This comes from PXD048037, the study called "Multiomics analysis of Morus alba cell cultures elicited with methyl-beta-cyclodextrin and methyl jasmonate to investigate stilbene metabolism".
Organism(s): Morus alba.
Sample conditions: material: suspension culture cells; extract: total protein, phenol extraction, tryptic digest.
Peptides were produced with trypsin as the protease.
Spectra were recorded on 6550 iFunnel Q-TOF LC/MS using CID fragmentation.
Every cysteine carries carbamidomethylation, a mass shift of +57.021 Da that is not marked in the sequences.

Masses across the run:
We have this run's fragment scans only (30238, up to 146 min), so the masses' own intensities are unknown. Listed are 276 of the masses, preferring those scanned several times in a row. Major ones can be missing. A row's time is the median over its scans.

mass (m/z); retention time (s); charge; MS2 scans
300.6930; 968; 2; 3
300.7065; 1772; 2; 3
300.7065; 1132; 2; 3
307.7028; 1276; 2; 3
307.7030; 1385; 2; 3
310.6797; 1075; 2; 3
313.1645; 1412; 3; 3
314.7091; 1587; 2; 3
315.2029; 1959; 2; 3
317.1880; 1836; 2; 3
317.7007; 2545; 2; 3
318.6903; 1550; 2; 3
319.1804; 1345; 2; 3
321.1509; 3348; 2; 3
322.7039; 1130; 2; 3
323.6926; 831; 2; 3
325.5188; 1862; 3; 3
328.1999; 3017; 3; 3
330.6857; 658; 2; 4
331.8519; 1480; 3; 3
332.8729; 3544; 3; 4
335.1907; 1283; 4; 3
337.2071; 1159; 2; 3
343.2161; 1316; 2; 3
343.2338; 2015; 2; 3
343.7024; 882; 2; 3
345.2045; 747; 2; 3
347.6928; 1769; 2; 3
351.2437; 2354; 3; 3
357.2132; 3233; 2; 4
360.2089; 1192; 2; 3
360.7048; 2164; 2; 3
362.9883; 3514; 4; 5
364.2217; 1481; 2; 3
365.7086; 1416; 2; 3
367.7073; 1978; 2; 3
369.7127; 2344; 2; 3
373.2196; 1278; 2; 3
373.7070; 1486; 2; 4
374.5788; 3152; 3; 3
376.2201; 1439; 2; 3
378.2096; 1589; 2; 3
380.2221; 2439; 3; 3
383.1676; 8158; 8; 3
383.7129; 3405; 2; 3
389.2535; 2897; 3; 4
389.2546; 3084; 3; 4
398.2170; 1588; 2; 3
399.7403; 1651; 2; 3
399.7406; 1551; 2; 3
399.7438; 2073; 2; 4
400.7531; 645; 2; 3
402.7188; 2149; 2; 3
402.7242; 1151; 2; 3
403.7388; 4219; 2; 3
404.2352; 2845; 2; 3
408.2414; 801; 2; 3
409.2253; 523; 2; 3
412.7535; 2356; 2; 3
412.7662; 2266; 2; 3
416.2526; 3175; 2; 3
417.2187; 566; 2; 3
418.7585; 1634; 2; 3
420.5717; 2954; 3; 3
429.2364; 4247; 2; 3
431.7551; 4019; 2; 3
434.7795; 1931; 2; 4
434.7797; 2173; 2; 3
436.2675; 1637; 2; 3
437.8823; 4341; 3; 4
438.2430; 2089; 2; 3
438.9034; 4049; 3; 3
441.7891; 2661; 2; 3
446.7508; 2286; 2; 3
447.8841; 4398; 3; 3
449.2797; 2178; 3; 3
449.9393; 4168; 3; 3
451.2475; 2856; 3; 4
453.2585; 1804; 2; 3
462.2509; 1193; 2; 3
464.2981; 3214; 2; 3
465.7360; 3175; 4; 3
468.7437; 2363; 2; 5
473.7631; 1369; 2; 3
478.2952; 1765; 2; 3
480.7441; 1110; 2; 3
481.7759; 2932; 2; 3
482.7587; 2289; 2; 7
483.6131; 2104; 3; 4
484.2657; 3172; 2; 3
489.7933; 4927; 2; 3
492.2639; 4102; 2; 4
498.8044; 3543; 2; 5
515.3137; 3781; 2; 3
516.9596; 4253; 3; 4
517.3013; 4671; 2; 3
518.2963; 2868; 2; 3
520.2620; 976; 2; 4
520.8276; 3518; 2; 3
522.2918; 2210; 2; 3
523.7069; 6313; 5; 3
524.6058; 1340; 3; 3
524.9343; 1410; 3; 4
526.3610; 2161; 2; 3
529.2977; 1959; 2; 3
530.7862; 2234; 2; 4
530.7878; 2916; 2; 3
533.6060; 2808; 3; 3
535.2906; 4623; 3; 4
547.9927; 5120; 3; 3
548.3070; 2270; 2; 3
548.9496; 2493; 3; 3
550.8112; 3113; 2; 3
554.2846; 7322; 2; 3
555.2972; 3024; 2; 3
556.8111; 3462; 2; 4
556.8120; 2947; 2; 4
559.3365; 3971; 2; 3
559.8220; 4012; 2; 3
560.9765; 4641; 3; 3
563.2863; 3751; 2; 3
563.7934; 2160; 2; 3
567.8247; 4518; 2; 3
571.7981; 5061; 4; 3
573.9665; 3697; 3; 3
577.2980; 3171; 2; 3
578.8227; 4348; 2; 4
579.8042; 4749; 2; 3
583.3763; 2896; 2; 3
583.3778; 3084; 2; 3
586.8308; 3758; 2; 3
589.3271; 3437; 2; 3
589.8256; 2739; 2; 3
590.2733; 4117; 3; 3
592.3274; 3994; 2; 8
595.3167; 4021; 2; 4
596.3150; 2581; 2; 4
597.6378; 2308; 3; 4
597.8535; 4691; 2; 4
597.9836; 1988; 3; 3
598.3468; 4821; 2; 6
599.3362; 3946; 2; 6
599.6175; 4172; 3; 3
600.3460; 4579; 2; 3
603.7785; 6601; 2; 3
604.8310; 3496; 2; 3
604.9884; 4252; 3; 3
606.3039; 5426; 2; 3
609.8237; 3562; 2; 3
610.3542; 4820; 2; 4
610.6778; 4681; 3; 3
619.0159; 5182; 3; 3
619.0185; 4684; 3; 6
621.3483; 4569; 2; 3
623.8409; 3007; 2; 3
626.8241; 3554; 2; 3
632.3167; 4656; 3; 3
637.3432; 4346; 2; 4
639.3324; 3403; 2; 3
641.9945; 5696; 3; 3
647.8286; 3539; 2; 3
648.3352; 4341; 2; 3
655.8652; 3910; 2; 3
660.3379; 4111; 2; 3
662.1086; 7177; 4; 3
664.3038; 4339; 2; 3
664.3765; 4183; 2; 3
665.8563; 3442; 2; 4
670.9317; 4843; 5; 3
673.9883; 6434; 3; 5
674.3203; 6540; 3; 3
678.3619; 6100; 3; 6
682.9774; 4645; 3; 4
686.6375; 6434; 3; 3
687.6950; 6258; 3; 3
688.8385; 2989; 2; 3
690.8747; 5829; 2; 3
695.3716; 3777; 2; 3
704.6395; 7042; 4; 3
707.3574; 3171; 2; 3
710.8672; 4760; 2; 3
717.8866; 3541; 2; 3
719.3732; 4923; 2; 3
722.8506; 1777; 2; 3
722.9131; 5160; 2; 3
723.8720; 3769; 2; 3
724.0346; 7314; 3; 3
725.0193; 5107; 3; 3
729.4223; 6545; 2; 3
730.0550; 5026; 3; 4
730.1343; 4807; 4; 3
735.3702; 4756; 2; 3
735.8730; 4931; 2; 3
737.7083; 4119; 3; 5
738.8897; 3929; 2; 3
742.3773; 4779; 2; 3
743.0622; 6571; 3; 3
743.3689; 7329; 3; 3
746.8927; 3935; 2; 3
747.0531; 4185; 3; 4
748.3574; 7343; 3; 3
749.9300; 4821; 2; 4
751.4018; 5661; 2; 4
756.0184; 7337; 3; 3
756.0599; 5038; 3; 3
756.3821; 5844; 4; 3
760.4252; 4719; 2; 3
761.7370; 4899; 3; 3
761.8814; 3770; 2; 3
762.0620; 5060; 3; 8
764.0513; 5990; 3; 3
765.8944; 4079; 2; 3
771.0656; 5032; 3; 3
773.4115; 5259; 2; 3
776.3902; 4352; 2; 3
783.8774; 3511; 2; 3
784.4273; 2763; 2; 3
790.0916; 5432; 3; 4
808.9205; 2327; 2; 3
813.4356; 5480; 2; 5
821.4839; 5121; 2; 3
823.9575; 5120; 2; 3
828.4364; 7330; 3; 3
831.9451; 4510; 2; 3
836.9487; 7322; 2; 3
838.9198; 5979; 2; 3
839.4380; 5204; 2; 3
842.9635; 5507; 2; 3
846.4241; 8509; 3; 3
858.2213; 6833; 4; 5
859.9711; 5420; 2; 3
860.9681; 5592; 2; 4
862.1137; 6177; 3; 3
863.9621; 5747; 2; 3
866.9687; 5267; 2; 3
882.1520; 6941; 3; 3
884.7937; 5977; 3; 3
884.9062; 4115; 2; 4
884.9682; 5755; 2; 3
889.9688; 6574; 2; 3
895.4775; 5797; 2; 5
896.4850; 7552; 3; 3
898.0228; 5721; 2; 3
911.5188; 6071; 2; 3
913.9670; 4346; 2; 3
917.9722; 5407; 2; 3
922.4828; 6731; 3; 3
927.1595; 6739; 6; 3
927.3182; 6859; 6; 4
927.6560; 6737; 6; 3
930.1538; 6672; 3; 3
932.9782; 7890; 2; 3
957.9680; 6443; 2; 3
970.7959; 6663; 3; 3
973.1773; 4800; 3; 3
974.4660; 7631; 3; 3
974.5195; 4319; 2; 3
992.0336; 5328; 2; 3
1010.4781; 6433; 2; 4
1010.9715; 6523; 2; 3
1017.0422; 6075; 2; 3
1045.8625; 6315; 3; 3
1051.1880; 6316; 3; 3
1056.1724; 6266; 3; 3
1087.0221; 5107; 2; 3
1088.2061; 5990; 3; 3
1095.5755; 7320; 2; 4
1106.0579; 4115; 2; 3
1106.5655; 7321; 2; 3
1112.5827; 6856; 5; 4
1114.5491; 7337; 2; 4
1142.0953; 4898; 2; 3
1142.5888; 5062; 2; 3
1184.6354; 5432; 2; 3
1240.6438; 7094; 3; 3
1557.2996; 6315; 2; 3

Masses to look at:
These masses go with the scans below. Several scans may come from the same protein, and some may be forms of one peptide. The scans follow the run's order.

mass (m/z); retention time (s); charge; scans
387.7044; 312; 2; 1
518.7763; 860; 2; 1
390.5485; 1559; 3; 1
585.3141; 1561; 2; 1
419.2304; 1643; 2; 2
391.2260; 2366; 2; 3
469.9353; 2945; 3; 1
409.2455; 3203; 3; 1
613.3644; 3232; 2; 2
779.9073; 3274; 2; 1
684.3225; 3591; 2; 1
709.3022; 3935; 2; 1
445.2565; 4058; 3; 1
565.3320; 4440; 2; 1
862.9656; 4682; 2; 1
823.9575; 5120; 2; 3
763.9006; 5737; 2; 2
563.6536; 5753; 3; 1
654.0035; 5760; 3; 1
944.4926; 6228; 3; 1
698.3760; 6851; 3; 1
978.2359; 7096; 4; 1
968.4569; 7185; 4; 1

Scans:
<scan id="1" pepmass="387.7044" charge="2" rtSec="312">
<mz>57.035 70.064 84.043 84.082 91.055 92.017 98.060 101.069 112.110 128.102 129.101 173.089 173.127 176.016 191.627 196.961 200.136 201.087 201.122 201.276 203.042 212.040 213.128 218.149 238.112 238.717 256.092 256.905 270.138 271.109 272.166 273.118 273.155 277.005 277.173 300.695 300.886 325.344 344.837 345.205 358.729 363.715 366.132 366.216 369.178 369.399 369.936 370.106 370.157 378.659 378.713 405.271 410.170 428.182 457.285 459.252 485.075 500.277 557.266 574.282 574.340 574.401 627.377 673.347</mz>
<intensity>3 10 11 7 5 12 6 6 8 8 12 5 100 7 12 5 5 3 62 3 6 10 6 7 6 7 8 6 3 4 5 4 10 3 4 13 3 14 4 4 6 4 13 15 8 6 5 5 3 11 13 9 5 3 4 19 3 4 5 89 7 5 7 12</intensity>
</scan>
Peak annotations: 218.149: y2 | 459.252: y5 | 574.282: y6 | 673.347: y7 | 201.122: b2 | 129.101: y1-H2O | 173.127: a2 | 369.178: VDGP internal | 70.064: P immonium | 84.082: K-NH3 immonium
Potential peptides:
* TVDGPSAK [highly likely, 95%]

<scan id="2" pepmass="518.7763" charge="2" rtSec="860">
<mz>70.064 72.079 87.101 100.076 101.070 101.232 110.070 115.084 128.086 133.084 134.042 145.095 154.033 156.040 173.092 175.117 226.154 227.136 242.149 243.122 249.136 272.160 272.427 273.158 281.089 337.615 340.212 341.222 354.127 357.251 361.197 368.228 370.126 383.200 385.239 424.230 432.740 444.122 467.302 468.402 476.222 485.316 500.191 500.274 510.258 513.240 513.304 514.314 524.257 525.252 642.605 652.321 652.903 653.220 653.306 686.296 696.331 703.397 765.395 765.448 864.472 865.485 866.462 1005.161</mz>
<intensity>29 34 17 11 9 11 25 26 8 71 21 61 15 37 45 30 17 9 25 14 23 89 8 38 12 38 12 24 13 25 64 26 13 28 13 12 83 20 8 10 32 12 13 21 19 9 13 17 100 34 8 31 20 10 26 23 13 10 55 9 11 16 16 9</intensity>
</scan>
Peak annotations: 175.117: y1 | 524.257: y4 | 652.321: y5 | 765.395: y6 | 383.200: y6++ | 864.472: y7 | 432.740: y7++ | 173.092: b2 | 272.160: b3 | 385.239: b4 | 513.304: b5 | 424.230: y7-NH3++ | 145.095: a2 | 357.251: a4 | 510.258: prec-NH3++ | 242.149: LQ internal | 70.064: P immonium | 72.079: V immonium | 101.070: Q immonium | 110.070: H immonium
Potential peptides:
* TAVLQPHDR [highly likely, 90%]

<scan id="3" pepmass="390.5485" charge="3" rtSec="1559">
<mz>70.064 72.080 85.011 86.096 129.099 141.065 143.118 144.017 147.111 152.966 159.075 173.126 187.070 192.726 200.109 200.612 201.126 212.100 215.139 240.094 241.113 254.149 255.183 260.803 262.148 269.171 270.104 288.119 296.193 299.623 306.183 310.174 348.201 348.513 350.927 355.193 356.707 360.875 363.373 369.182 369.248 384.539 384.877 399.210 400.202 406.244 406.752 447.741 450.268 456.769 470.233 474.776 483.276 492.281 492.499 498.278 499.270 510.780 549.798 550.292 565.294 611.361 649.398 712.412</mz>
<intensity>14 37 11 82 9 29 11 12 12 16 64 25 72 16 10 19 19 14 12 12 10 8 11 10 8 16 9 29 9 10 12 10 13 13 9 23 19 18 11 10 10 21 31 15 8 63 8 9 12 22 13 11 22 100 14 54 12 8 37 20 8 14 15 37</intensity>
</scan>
Peak annotations: 262.148: y2 | 399.210: y3 | 200.109: y3++ | 498.278: y4 | 611.361: y5 | 306.183: y5++ | 712.412: y6 | 356.707: y6++ | 406.244: y7++ | 456.769: y8++ | 492.281: y9++ | 549.798: y10++ | 187.070: b2 | 348.201: y6-NH3++ | 483.276: y9-H2O++ | 240.094: b3-H2O | 159.075: a2 | 384.539: prec-H2O+++ | 384.877: prec-NH3+++ | 215.139: TI internal | 288.119: DAT internal | 72.080: V immonium | 86.096: L/I immonium
Potential peptides:
* ADATVTIVHSR [almost certain, 99%]

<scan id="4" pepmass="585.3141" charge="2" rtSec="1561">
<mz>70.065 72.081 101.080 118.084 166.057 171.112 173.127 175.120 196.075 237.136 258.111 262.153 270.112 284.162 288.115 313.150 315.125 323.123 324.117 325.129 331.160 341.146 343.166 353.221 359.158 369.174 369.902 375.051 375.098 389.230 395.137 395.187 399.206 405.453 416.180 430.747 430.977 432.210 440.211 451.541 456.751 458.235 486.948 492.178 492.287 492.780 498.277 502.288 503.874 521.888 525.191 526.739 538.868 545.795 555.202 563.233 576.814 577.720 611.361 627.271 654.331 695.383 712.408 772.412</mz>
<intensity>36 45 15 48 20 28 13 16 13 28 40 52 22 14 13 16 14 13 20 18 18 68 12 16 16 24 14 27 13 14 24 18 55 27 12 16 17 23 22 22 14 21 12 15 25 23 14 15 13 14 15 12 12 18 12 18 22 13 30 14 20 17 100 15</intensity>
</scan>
The same neutral mass as scan 3, at another charge and at about the same time. The peaks in common include scan 3's y2, y3, y4, y5, y6 and y9++.
Peak annotations: 175.120: y1 | 262.153: y2 | 399.206: y3 | 498.277: y4 | 611.361: y5 | 712.408: y6 | 492.287: y9++ | 258.111: b3 | 359.158: b4 | 695.383: y6-NH3 | 341.146: b4-H2O | 440.211: b5-H2O | 331.160: a4 | 576.814: prec-NH3++ | 72.081: V immonium
Potential peptides:
* ADATVTIVHSR [highly likely, 90%]

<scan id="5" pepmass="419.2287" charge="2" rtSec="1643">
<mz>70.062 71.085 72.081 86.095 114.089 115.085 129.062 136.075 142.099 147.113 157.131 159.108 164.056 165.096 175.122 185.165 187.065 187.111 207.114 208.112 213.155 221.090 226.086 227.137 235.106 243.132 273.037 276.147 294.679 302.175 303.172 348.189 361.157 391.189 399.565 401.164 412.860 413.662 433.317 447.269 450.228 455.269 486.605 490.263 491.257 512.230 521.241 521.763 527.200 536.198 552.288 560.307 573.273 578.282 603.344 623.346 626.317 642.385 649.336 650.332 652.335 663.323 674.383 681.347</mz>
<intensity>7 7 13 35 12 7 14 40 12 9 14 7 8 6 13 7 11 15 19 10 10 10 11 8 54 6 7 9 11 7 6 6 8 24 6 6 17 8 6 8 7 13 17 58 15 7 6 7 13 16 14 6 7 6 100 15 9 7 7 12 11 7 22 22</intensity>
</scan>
Peak annotations: 175.122: y1 | 391.189: y3 | 490.263: y4 | 603.344: y5 | 302.175: y5++ | 674.383: y6 | 235.106: b2 | 348.189: b3 | 447.269: b4 | 663.323: b6 | 207.114: a2 | 72.081: V immonium | 86.095: L/I immonium | 136.075: Y immonium
Potential peptides:
* YAIVTDR [highly likely, 95%]

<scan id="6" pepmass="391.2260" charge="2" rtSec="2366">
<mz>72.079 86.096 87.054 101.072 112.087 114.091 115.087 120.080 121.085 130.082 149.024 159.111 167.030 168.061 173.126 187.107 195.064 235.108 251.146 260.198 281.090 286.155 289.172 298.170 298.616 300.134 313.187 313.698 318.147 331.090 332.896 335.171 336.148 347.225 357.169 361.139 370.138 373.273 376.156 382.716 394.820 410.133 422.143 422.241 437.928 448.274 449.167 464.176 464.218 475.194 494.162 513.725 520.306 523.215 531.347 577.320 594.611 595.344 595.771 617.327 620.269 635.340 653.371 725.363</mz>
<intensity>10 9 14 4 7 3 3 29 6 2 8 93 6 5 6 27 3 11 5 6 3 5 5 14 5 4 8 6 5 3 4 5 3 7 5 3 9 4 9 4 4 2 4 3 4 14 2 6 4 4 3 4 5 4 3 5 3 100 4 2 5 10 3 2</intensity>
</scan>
Peak annotations: 260.198: y2 | 347.225: y3 | 448.274: y4 | 595.344: y5 | 298.170: y5++ | 187.107: b2 | 635.340: b6 | 289.172: y5-H2O++ | 617.327: b6-H2O | 159.111: a2 | 382.716: prec-NH3++ | 72.079: V immonium | 86.096: L/I immonium | 120.080: F immonium | 121.085: F immonium iso1
Potential peptides:
* SVFTSIK [highly likely, 90%]

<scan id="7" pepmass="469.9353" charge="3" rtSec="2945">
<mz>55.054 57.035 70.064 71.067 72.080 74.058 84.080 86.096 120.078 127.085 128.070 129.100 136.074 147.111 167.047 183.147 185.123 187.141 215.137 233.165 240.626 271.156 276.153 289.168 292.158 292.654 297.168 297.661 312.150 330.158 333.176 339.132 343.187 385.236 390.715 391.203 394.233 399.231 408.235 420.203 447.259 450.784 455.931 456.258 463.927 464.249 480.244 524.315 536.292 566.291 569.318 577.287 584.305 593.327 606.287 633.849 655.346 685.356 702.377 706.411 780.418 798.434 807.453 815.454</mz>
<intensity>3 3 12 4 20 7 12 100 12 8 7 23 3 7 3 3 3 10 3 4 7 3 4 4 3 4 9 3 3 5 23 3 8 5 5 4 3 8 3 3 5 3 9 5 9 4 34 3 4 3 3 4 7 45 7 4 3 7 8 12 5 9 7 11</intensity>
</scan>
Peak annotations: 147.111: y1 | 276.153: y2 | 333.176: y3 | 480.244: y4 | 240.626: y4++ | 593.327: y5 | 297.168: y5++ | 706.411: y6 | 807.453: y7 | 129.100: y1-H2O | 292.158: b5-NH3++ | 463.927: prec-NH3+++ | 187.141: TL-CO internal | 215.137: TL internal | 72.080: V immonium | 84.080: K-NH3 immonium | 86.096: L/I immonium | 120.078: F immonium
Potential peptides:
* VKDEKTLLFGEK with an M+1 precursor [almost certain, 99%]

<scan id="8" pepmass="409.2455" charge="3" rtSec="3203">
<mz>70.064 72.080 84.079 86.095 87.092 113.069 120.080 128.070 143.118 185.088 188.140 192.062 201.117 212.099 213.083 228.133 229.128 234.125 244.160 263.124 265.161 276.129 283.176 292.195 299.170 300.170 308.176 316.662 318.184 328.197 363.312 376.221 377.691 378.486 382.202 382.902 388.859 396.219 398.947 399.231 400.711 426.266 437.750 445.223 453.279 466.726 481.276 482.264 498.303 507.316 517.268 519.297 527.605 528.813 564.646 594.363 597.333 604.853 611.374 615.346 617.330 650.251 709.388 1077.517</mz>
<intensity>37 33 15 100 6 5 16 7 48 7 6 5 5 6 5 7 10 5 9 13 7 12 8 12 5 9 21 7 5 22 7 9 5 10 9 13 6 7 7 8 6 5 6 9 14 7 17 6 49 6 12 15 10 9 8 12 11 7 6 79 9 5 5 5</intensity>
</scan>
Peak annotations: none
Potential peptides: no peptide assigned

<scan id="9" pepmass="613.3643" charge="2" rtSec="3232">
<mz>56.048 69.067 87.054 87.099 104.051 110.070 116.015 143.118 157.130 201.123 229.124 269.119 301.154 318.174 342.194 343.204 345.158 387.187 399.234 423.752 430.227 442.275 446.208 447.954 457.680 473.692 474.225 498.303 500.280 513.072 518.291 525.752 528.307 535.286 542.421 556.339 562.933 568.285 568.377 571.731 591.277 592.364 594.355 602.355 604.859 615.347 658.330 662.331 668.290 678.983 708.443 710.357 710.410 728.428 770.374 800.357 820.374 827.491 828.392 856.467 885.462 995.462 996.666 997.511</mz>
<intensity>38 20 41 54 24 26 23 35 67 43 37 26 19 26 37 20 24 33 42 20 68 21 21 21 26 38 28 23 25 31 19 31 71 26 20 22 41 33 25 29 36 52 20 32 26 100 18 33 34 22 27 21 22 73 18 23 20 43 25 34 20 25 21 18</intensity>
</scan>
Peak annotations: 318.174: y3 | 518.291: y5 | 615.347: y6 | 728.428: y7 | 827.491: y8 | 528.307: y10++ | 399.234: b4 | 498.303: b5 | 708.443: b7 | 301.154: y3-NH3 | 500.280: y5-H2O | 710.410: y7-H2O | 594.355: b6-NH3 | 143.118: a2 | 604.859: prec-NH3++ | 87.054: N immonium
Potential peptides:
* AVGK[Carbamyl]VLPSLNGK [highly likely, 90%]

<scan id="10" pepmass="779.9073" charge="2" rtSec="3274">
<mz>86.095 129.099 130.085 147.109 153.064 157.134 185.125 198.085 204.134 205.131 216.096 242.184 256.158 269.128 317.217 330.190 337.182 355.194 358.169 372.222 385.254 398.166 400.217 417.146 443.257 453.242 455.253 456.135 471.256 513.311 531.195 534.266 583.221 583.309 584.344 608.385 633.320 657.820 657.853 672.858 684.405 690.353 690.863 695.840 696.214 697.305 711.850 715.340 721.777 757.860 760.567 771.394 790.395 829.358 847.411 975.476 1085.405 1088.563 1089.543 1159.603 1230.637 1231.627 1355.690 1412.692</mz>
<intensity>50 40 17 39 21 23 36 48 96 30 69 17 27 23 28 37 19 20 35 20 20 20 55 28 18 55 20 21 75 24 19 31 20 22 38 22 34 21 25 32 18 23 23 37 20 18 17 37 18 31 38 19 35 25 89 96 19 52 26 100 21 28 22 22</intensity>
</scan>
Peak annotations: 204.134: y2 | 317.217: y3 | 790.395: y7 | 847.411: y8 | 975.476: y9 | 1088.563: y10 | 1159.603: y11 | 1230.637: y12 | 216.096: b3 | 400.217: b5 | 471.256: b6 | 584.344: b7 | 1355.690: b14 | 1412.692: b15 | 130.085: y1-NH3 | 198.085: b3-H2O | 453.242: b6-H2O | 372.222: a5 | 771.394: prec-NH3++ | 86.095: L/I immonium
Potential peptides:
* GSALAALQGTNEEIGK [almost certain, 99%]

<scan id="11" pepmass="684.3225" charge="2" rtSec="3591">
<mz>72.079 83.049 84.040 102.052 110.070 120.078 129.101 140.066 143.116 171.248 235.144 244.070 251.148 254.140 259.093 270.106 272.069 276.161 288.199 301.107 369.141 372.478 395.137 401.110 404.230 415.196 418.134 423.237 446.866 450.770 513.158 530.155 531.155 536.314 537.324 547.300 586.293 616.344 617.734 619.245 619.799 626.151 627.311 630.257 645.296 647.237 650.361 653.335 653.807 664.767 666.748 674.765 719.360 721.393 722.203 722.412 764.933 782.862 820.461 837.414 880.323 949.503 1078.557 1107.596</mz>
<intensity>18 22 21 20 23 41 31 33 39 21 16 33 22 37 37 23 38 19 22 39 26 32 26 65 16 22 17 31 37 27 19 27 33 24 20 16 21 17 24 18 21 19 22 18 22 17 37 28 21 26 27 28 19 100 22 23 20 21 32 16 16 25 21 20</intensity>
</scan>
Peak annotations: 276.161: y2 | 423.237: y3 | 536.314: y4 | 650.361: y5 | 721.393: y6 | 820.461: y7 | 949.503: y8 | 1078.557: y9 | 619.799: y10++ | 647.237: b5 | 272.069: b2-H2O | 401.110: b3-H2O | 530.155: b4-H2O | 72.079: V immonium | 120.078: F immonium
Potential peptides:
* ECEEVANLFTR [highly likely, 90%]

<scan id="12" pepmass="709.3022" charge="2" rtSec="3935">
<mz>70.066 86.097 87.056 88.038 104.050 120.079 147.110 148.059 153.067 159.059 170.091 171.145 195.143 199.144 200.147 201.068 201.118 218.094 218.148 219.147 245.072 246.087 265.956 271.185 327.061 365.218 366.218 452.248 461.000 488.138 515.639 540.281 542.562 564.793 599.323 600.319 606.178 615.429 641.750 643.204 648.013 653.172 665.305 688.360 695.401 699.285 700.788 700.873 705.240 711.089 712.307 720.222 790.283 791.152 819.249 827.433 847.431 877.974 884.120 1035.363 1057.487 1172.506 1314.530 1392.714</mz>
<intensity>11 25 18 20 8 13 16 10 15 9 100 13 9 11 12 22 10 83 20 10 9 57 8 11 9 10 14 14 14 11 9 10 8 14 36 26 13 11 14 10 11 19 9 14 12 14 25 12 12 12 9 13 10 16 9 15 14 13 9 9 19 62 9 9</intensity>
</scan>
Peak annotations: 218.148: y2 | 365.218: y3 | 452.248: y4 | 599.323: y5 | 827.433: y7 | 1057.487: y9 | 1172.506: y10 | 246.087: b2 | 720.222: b6 | 1035.363: b9-H2O | 87.056: a1 | 218.094: a2 | 700.788: prec-NH3++ | 88.038: D immonium | 120.079: F immonium
Potential peptides:
* NMDDDEVFSFAK [almost certain, 99%]

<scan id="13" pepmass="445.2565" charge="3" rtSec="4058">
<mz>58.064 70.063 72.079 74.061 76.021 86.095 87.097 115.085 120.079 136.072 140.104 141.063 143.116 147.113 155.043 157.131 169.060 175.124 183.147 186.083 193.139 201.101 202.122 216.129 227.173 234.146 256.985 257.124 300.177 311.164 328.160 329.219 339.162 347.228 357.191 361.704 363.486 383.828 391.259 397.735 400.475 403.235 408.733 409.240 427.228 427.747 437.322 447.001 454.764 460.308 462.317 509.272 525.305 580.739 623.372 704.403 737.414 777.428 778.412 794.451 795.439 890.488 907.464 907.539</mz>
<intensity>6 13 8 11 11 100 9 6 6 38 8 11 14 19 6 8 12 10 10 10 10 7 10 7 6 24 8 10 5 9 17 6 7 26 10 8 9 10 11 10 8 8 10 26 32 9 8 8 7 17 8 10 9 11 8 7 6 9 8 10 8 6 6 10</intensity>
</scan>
Peak annotations: 147.113: y1 | 74.061: y1++ | 234.146: y2 | 347.228: y3 | 460.308: y4 | 623.372: y5 | 737.414: y6 | 794.451: y7 | 907.539: y8 | 257.124: b3 | 427.228: b5 | 329.219: y3-H2O | 777.428: y7-NH3 | 890.488: y8-NH3 | 169.060: b2-NH3 | 339.162: b4-NH3 | 72.079: V immonium | 86.095: L/I immonium | 87.097: L/I immonium iso1
Potential peptides:
* ANAVALGNYLISK [almost certain, 98%]

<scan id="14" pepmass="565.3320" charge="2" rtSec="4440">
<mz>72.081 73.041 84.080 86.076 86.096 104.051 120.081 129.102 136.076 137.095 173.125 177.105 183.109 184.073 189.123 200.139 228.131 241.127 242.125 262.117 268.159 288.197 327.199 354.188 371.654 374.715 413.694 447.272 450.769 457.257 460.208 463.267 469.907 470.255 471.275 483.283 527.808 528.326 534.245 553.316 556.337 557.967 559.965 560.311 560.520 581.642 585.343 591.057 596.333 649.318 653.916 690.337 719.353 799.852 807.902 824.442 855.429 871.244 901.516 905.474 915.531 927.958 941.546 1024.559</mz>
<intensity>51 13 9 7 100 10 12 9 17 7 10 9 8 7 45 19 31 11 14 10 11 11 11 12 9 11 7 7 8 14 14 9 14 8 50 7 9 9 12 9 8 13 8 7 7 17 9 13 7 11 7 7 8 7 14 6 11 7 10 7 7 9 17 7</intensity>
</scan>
Peak annotations: none
Potential peptides: unassigned

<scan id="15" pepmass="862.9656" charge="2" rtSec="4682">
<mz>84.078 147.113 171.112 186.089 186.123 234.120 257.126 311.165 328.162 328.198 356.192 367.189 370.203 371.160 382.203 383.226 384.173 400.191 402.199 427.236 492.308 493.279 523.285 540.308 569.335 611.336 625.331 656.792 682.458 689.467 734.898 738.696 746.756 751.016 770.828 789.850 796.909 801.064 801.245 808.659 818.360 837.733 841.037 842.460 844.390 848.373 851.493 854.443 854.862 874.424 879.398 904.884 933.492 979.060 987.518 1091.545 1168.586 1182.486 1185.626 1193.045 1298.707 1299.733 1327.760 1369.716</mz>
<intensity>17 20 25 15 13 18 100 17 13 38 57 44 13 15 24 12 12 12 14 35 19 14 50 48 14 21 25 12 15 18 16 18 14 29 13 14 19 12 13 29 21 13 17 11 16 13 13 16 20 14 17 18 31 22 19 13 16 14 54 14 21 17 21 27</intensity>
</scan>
Against scan 13, the neutral mass is about 391.17 Da heavier. Shared peaks include that scan's b3, b5 and y1. Shifted by that mass: scan 13's y4 to 851.493 (y7 here), y7 to 1185.626 (y10 here), y8 to 1298.707 (y11 here).
Peak annotations: 147.113: y1 | 625.331: y5 | 851.493: y7 | 1185.626: y10 | 1298.707: y11 | 734.898: y13++ | 186.089: b2 | 257.126: b3 | 356.192: b4 | 427.236: b5 | 540.308: b6 | 987.518: b10 | 1168.586: y10-NH3 | 523.285: b6-NH3 | 328.198: a4 | 854.443: prec-NH3++
Potential peptides:
* ANAVALGNYLISK[Carbamyl]GYK [about even, 60%]
* ANAVALGNYLISKGYK[Carbamyl] [less likely, 25%]
The doubt is over which residue is modified.

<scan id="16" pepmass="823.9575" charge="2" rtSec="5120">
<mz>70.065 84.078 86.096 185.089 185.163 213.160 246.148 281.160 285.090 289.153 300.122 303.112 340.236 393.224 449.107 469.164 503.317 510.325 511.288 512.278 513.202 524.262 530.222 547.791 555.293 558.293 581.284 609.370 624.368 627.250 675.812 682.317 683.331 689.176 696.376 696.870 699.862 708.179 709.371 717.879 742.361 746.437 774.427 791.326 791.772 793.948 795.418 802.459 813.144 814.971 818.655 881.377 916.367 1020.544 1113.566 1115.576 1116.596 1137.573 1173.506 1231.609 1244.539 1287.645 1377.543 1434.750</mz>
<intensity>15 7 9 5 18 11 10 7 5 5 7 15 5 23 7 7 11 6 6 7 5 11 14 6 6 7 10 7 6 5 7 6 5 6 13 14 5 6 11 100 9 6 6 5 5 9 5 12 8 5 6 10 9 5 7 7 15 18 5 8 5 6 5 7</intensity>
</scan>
Peak annotations: 393.224: y3 | 524.262: y4 | 581.284: y5 | 795.418: y7 | 512.278: y9++ | 1137.573: y10 | 1434.750: y13 | 717.879: y13++ | 774.427: y14++ | 213.160: b2 | 510.325: b5 | 624.368: b6 | 709.371: y13-NH3++ | 185.163: a2 | 70.065: P immonium | 86.096: L/I immonium
Potential peptides:
* VLPSLNGK[Carbamyl]LTGMAFR [more likely than not, 80%]

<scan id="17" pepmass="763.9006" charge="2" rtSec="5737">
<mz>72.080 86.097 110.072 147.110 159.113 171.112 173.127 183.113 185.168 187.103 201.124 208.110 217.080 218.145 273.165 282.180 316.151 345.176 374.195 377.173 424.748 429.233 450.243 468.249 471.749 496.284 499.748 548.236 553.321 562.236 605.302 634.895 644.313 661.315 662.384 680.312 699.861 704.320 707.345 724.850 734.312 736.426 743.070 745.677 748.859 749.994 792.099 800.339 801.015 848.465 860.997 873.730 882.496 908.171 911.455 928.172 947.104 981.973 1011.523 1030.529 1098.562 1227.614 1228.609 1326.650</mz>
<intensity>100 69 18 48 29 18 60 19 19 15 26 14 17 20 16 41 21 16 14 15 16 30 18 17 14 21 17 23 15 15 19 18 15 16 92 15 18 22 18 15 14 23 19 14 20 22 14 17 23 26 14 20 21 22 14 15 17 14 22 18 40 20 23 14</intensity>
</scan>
Peak annotations: 147.110: y1 | 662.384: y6 | 848.465: y7 | 1011.523: y8 | 1098.562: y9 | 1227.614: y10 | 1326.650: y11 | 707.345: y12++ | 201.124: b2 | 429.233: b4 | 605.302: y10-H2O++ | 183.113: b2-H2O | 282.180: b3-H2O | 661.315: b6-H2O | 173.127: a2 | 217.080: ES internal | 316.151: SVE internal | 72.080: V immonium | 86.097: L/I immonium | 1228.609: y10 iso1
Potential peptides:
* LSVESYWPSLFAK [almost certain, 99%]

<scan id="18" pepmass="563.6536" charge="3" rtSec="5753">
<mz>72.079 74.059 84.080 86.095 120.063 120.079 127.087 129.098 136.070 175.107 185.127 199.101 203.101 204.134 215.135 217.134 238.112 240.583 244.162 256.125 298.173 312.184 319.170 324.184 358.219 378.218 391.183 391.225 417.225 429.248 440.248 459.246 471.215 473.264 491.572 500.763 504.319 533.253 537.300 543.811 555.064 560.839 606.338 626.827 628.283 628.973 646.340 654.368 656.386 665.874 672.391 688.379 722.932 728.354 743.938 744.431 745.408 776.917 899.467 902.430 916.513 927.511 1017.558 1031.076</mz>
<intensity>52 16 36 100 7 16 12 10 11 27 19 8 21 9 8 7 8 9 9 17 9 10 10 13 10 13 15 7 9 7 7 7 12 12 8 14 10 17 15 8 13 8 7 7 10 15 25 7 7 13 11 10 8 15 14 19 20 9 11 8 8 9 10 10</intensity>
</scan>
Peak annotations: 74.059: y1++ | 204.134: y2 | 533.253: y5 | 646.340: y6 | 745.408: y7 | 916.513: y8 | 1017.558: y9 | 743.938: y14++ | 203.101: b2 | 672.391: b7 | 899.467: y8-NH3 | 500.763: y9-NH3++ | 298.173: b3-H2O | 927.511: b9-NH3 | 175.107: a2 | 185.127: AI internal | 72.079: V immonium | 84.080: K-NH3 immonium | 86.095: L/I immonium
Potential peptides:
* TTLTAAITK[Carbamyl]VLAEEGK [highly likely, 90%]

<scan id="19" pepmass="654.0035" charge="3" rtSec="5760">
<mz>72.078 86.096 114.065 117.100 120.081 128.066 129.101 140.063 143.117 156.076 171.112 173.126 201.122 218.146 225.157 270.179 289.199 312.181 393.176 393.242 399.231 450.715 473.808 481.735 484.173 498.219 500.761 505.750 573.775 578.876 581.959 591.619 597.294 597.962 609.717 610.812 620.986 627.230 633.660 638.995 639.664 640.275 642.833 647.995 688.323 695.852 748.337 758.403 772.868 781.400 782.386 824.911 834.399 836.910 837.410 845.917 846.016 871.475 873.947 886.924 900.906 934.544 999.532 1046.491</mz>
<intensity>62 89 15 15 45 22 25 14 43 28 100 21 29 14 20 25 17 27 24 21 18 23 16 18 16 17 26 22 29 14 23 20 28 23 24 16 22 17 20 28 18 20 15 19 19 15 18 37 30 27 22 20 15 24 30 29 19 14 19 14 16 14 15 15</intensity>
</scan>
Peak annotations: 312.181: y2 | 758.403: y6 | 871.475: y7 | 999.532: y8 | 695.852: y11++ | 781.400: y12++ | 845.917: y13++ | 171.112: b2 | 270.179: b3 | 399.231: b4 | 824.911: b14++ | 772.868: y12-NH3++ | 836.910: y13-H2O++ | 837.410: y13-NH3++ | 886.924: y14-NH3++ | 143.117: a2 | 647.995: prec-H2O+++ | 72.078: V immonium | 86.096: L/I immonium | 120.081: F immonium
Potential peptides:
* GLVEK[Carbamyl]DFEQIGEFLHR [highly likely, 90%]

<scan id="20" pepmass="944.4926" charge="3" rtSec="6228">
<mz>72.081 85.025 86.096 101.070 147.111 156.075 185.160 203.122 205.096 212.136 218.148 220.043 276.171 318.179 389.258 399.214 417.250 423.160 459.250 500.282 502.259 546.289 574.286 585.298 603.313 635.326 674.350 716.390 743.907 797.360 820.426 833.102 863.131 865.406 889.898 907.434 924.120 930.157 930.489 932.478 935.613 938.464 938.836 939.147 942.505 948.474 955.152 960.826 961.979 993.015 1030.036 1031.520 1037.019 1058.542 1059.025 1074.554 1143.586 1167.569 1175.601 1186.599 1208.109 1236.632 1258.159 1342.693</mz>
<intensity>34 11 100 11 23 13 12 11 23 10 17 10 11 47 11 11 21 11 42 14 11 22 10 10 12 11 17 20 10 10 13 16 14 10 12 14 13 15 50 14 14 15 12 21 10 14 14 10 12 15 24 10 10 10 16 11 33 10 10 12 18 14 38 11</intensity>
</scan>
Peak annotations: none
Potential peptides: no confident match

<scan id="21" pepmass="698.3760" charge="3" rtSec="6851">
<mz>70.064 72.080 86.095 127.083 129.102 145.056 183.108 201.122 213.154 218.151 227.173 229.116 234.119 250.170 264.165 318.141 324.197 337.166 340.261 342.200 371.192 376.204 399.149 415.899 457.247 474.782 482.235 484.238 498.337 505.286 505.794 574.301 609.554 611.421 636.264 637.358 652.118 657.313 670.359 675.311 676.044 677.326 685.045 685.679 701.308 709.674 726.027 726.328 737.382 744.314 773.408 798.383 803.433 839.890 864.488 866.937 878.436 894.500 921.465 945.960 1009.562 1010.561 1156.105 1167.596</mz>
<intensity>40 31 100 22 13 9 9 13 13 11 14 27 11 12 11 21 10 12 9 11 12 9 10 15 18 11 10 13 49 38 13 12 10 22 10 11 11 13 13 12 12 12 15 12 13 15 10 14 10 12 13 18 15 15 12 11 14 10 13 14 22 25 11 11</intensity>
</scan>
Peak annotations: 498.337: y4 | 611.421: y5 | 1009.562: y9 | 505.286: y9++ | 229.116: b2 | 342.200: b3 | 677.326: b11++ | 798.383: b13++ | 894.500: y8-H2O | 737.382: y12-NH3++ | 201.122: a2 | 399.149: PGDE internal | 482.235: FYK[Carbamyl] internal | 70.064: P immonium | 86.095: L/I immonium | 1010.561: y9 iso1
Potential peptides:
* DLLNFYK[Carbamyl]FPGDEIPIIR [less likely, 35%]

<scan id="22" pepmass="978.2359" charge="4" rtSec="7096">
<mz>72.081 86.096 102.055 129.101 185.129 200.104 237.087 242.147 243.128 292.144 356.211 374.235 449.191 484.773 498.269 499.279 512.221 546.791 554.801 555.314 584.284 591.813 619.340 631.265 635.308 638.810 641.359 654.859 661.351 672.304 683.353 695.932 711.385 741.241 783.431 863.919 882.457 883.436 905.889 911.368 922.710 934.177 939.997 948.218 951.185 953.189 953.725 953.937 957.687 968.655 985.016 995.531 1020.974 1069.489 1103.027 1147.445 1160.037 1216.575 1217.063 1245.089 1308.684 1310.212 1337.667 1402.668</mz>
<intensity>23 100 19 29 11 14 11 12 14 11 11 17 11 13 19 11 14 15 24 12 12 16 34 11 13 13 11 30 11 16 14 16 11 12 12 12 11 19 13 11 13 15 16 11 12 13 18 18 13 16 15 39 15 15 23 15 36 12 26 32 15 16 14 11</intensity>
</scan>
Peak annotations: 374.235: y3 | 883.436: y7 | 1069.489: y9 | 635.308: y11++ | 1020.974: y18++ | 1160.037: y20++ | 1216.575: y21++ | 1245.089: y22++ | 683.353: b6 | 882.457: b8 | 995.531: b9 | 498.269: b9++ | 554.801: b10++ | 619.340: b11++ | 1308.684: b12 | 654.859: b12++ | 711.385: b13++ | 985.016: b18++ | 129.101: y1-H2O | 185.129: AI internal | 200.104: AQ internal | 72.081: V immonium | 86.096: L/I immonium | 102.055: E immonium
Potential peptides:
* IGHFVEAQILEAIGIDYVDESEVLTVADEENHINK [highly likely, 90%]

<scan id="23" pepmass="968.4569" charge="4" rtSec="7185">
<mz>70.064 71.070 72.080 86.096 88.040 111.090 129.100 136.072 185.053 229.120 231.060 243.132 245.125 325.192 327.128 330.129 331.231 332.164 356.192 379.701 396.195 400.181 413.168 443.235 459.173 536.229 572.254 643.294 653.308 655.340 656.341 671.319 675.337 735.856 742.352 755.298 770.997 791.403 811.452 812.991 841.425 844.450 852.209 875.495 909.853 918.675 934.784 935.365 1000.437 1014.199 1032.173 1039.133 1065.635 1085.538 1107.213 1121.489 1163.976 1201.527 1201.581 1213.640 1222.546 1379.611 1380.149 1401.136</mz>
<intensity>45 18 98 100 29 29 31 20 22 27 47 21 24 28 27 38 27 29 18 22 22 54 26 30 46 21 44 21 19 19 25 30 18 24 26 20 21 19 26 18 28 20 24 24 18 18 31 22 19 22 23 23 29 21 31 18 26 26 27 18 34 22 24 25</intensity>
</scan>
Peak annotations: none
Potential peptides: no confident match

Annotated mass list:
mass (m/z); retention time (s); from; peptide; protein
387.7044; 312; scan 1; TVDGPSAK; Glyceraldehyde-3-phosphate dehydrogenase (W9SF99)
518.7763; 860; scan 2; TAVLQPHDR; Serine hydroxymethyltransferase (W9RUJ2)
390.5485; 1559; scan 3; ADATVTIVHSR; Bifunctional protein FolD (W9R8B6)
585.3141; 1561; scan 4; ADATVTIVHSR; Bifunctional protein FolD (W9R8B6)
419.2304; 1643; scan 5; YAIVTDR; 1-(5-phosphoribosyl)-5-[(5-phosphoribosylamino)methylideneamino] imidazole-4-carboxamide isomerase HISN3, chloroplastic (W9RG35)
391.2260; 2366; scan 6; SVFTSIK; protein-serine/threonine phosphatase (W9S4N3)
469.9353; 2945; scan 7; VKDEKTLLFGEK with an M+1 precursor; Glyceraldehyde-3-phosphate dehydrogenase (W9SF99)
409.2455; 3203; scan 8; no label; -
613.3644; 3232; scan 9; AVGK[Carbamyl]VLPSLNGK; Glyceraldehyde-3-phosphate dehydrogenase (W9SF99)
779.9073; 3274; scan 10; GSALAALQGTNEEIGK; Elongation factor Tu (W9QVI5)
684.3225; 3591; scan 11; ECEEVANLFTR; mRNA-decapping enzyme-like protein (W9R4Y7)
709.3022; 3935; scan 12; NMDDDEVFSFAK; pyridoxal 5'-phosphate synthase (glutamine hydrolyzing) (W9RXB1)
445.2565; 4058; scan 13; ANAVALGNYLISK; Serine hydroxymethyltransferase (W9RUJ2)
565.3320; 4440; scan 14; no label; -
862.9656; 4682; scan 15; ANAVALGNYLISK[Carbamyl]GYK (site uncertain); Serine hydroxymethyltransferase (W9RUJ2)
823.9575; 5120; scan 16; VLPSLNGK[Carbamyl]LTGMAFR (uncertain); Glyceraldehyde-3-phosphate dehydrogenase (W9SF99), if the peptide is right
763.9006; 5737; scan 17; LSVESYWPSLFAK; 60S acidic ribosomal protein P1-1 (W9RA28)
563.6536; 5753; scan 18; TTLTAAITK[Carbamyl]VLAEEGK; Elongation factor Tu (W9QVI5)
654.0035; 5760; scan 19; GLVEK[Carbamyl]DFEQIGEFLHR; Serine hydroxymethyltransferase (W9RUJ2)
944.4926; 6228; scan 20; no label; -
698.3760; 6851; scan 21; DLLNFYK[Carbamyl]FPGDEIPIIR (only a guess); Elongation factor Tu (W9QVI5), if the peptide is right
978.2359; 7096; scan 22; IGHFVEAQILEAIGIDYVDESEVLTVADEENHINK; pyridoxal 5'-phosphate synthase (glutamine hydrolyzing) (W9RXB1)
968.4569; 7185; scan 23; no label; -

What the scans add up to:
- Scans 1, 7 and 9: 3 peptides of Glyceraldehyde-3-phosphate dehydrogenase (L484_006912, W9SF99, Morus notabilis). These scans cover residues 75-86, 201-208 and 230-241 of its 349 residues. Scan 16 may belong here too.
- Scans 2, 13, 15 and 19: 4 peptides of Serine hydroxymethyltransferase (L484_026837, W9RUJ2, Morus notabilis). These scans cover residues 115-123, 320-335 and 399-414 of its 471 residues.
- Scans 10 and 18: 2 peptides of Elongation factor Tu (L484_025018, W9QVI5, Morus notabilis). These scans cover residues 102-117 and 249-264 of its 473 residues. Scan 21 may belong here too.
- Scans 12 and 22: 2 peptides of pyridoxal 5'-phosphate synthase (glutamine hydrolyzing) (L484_022003, W9RXB1, Morus notabilis). These scans cover residues 101-135 and 193-204 of its 310 residues.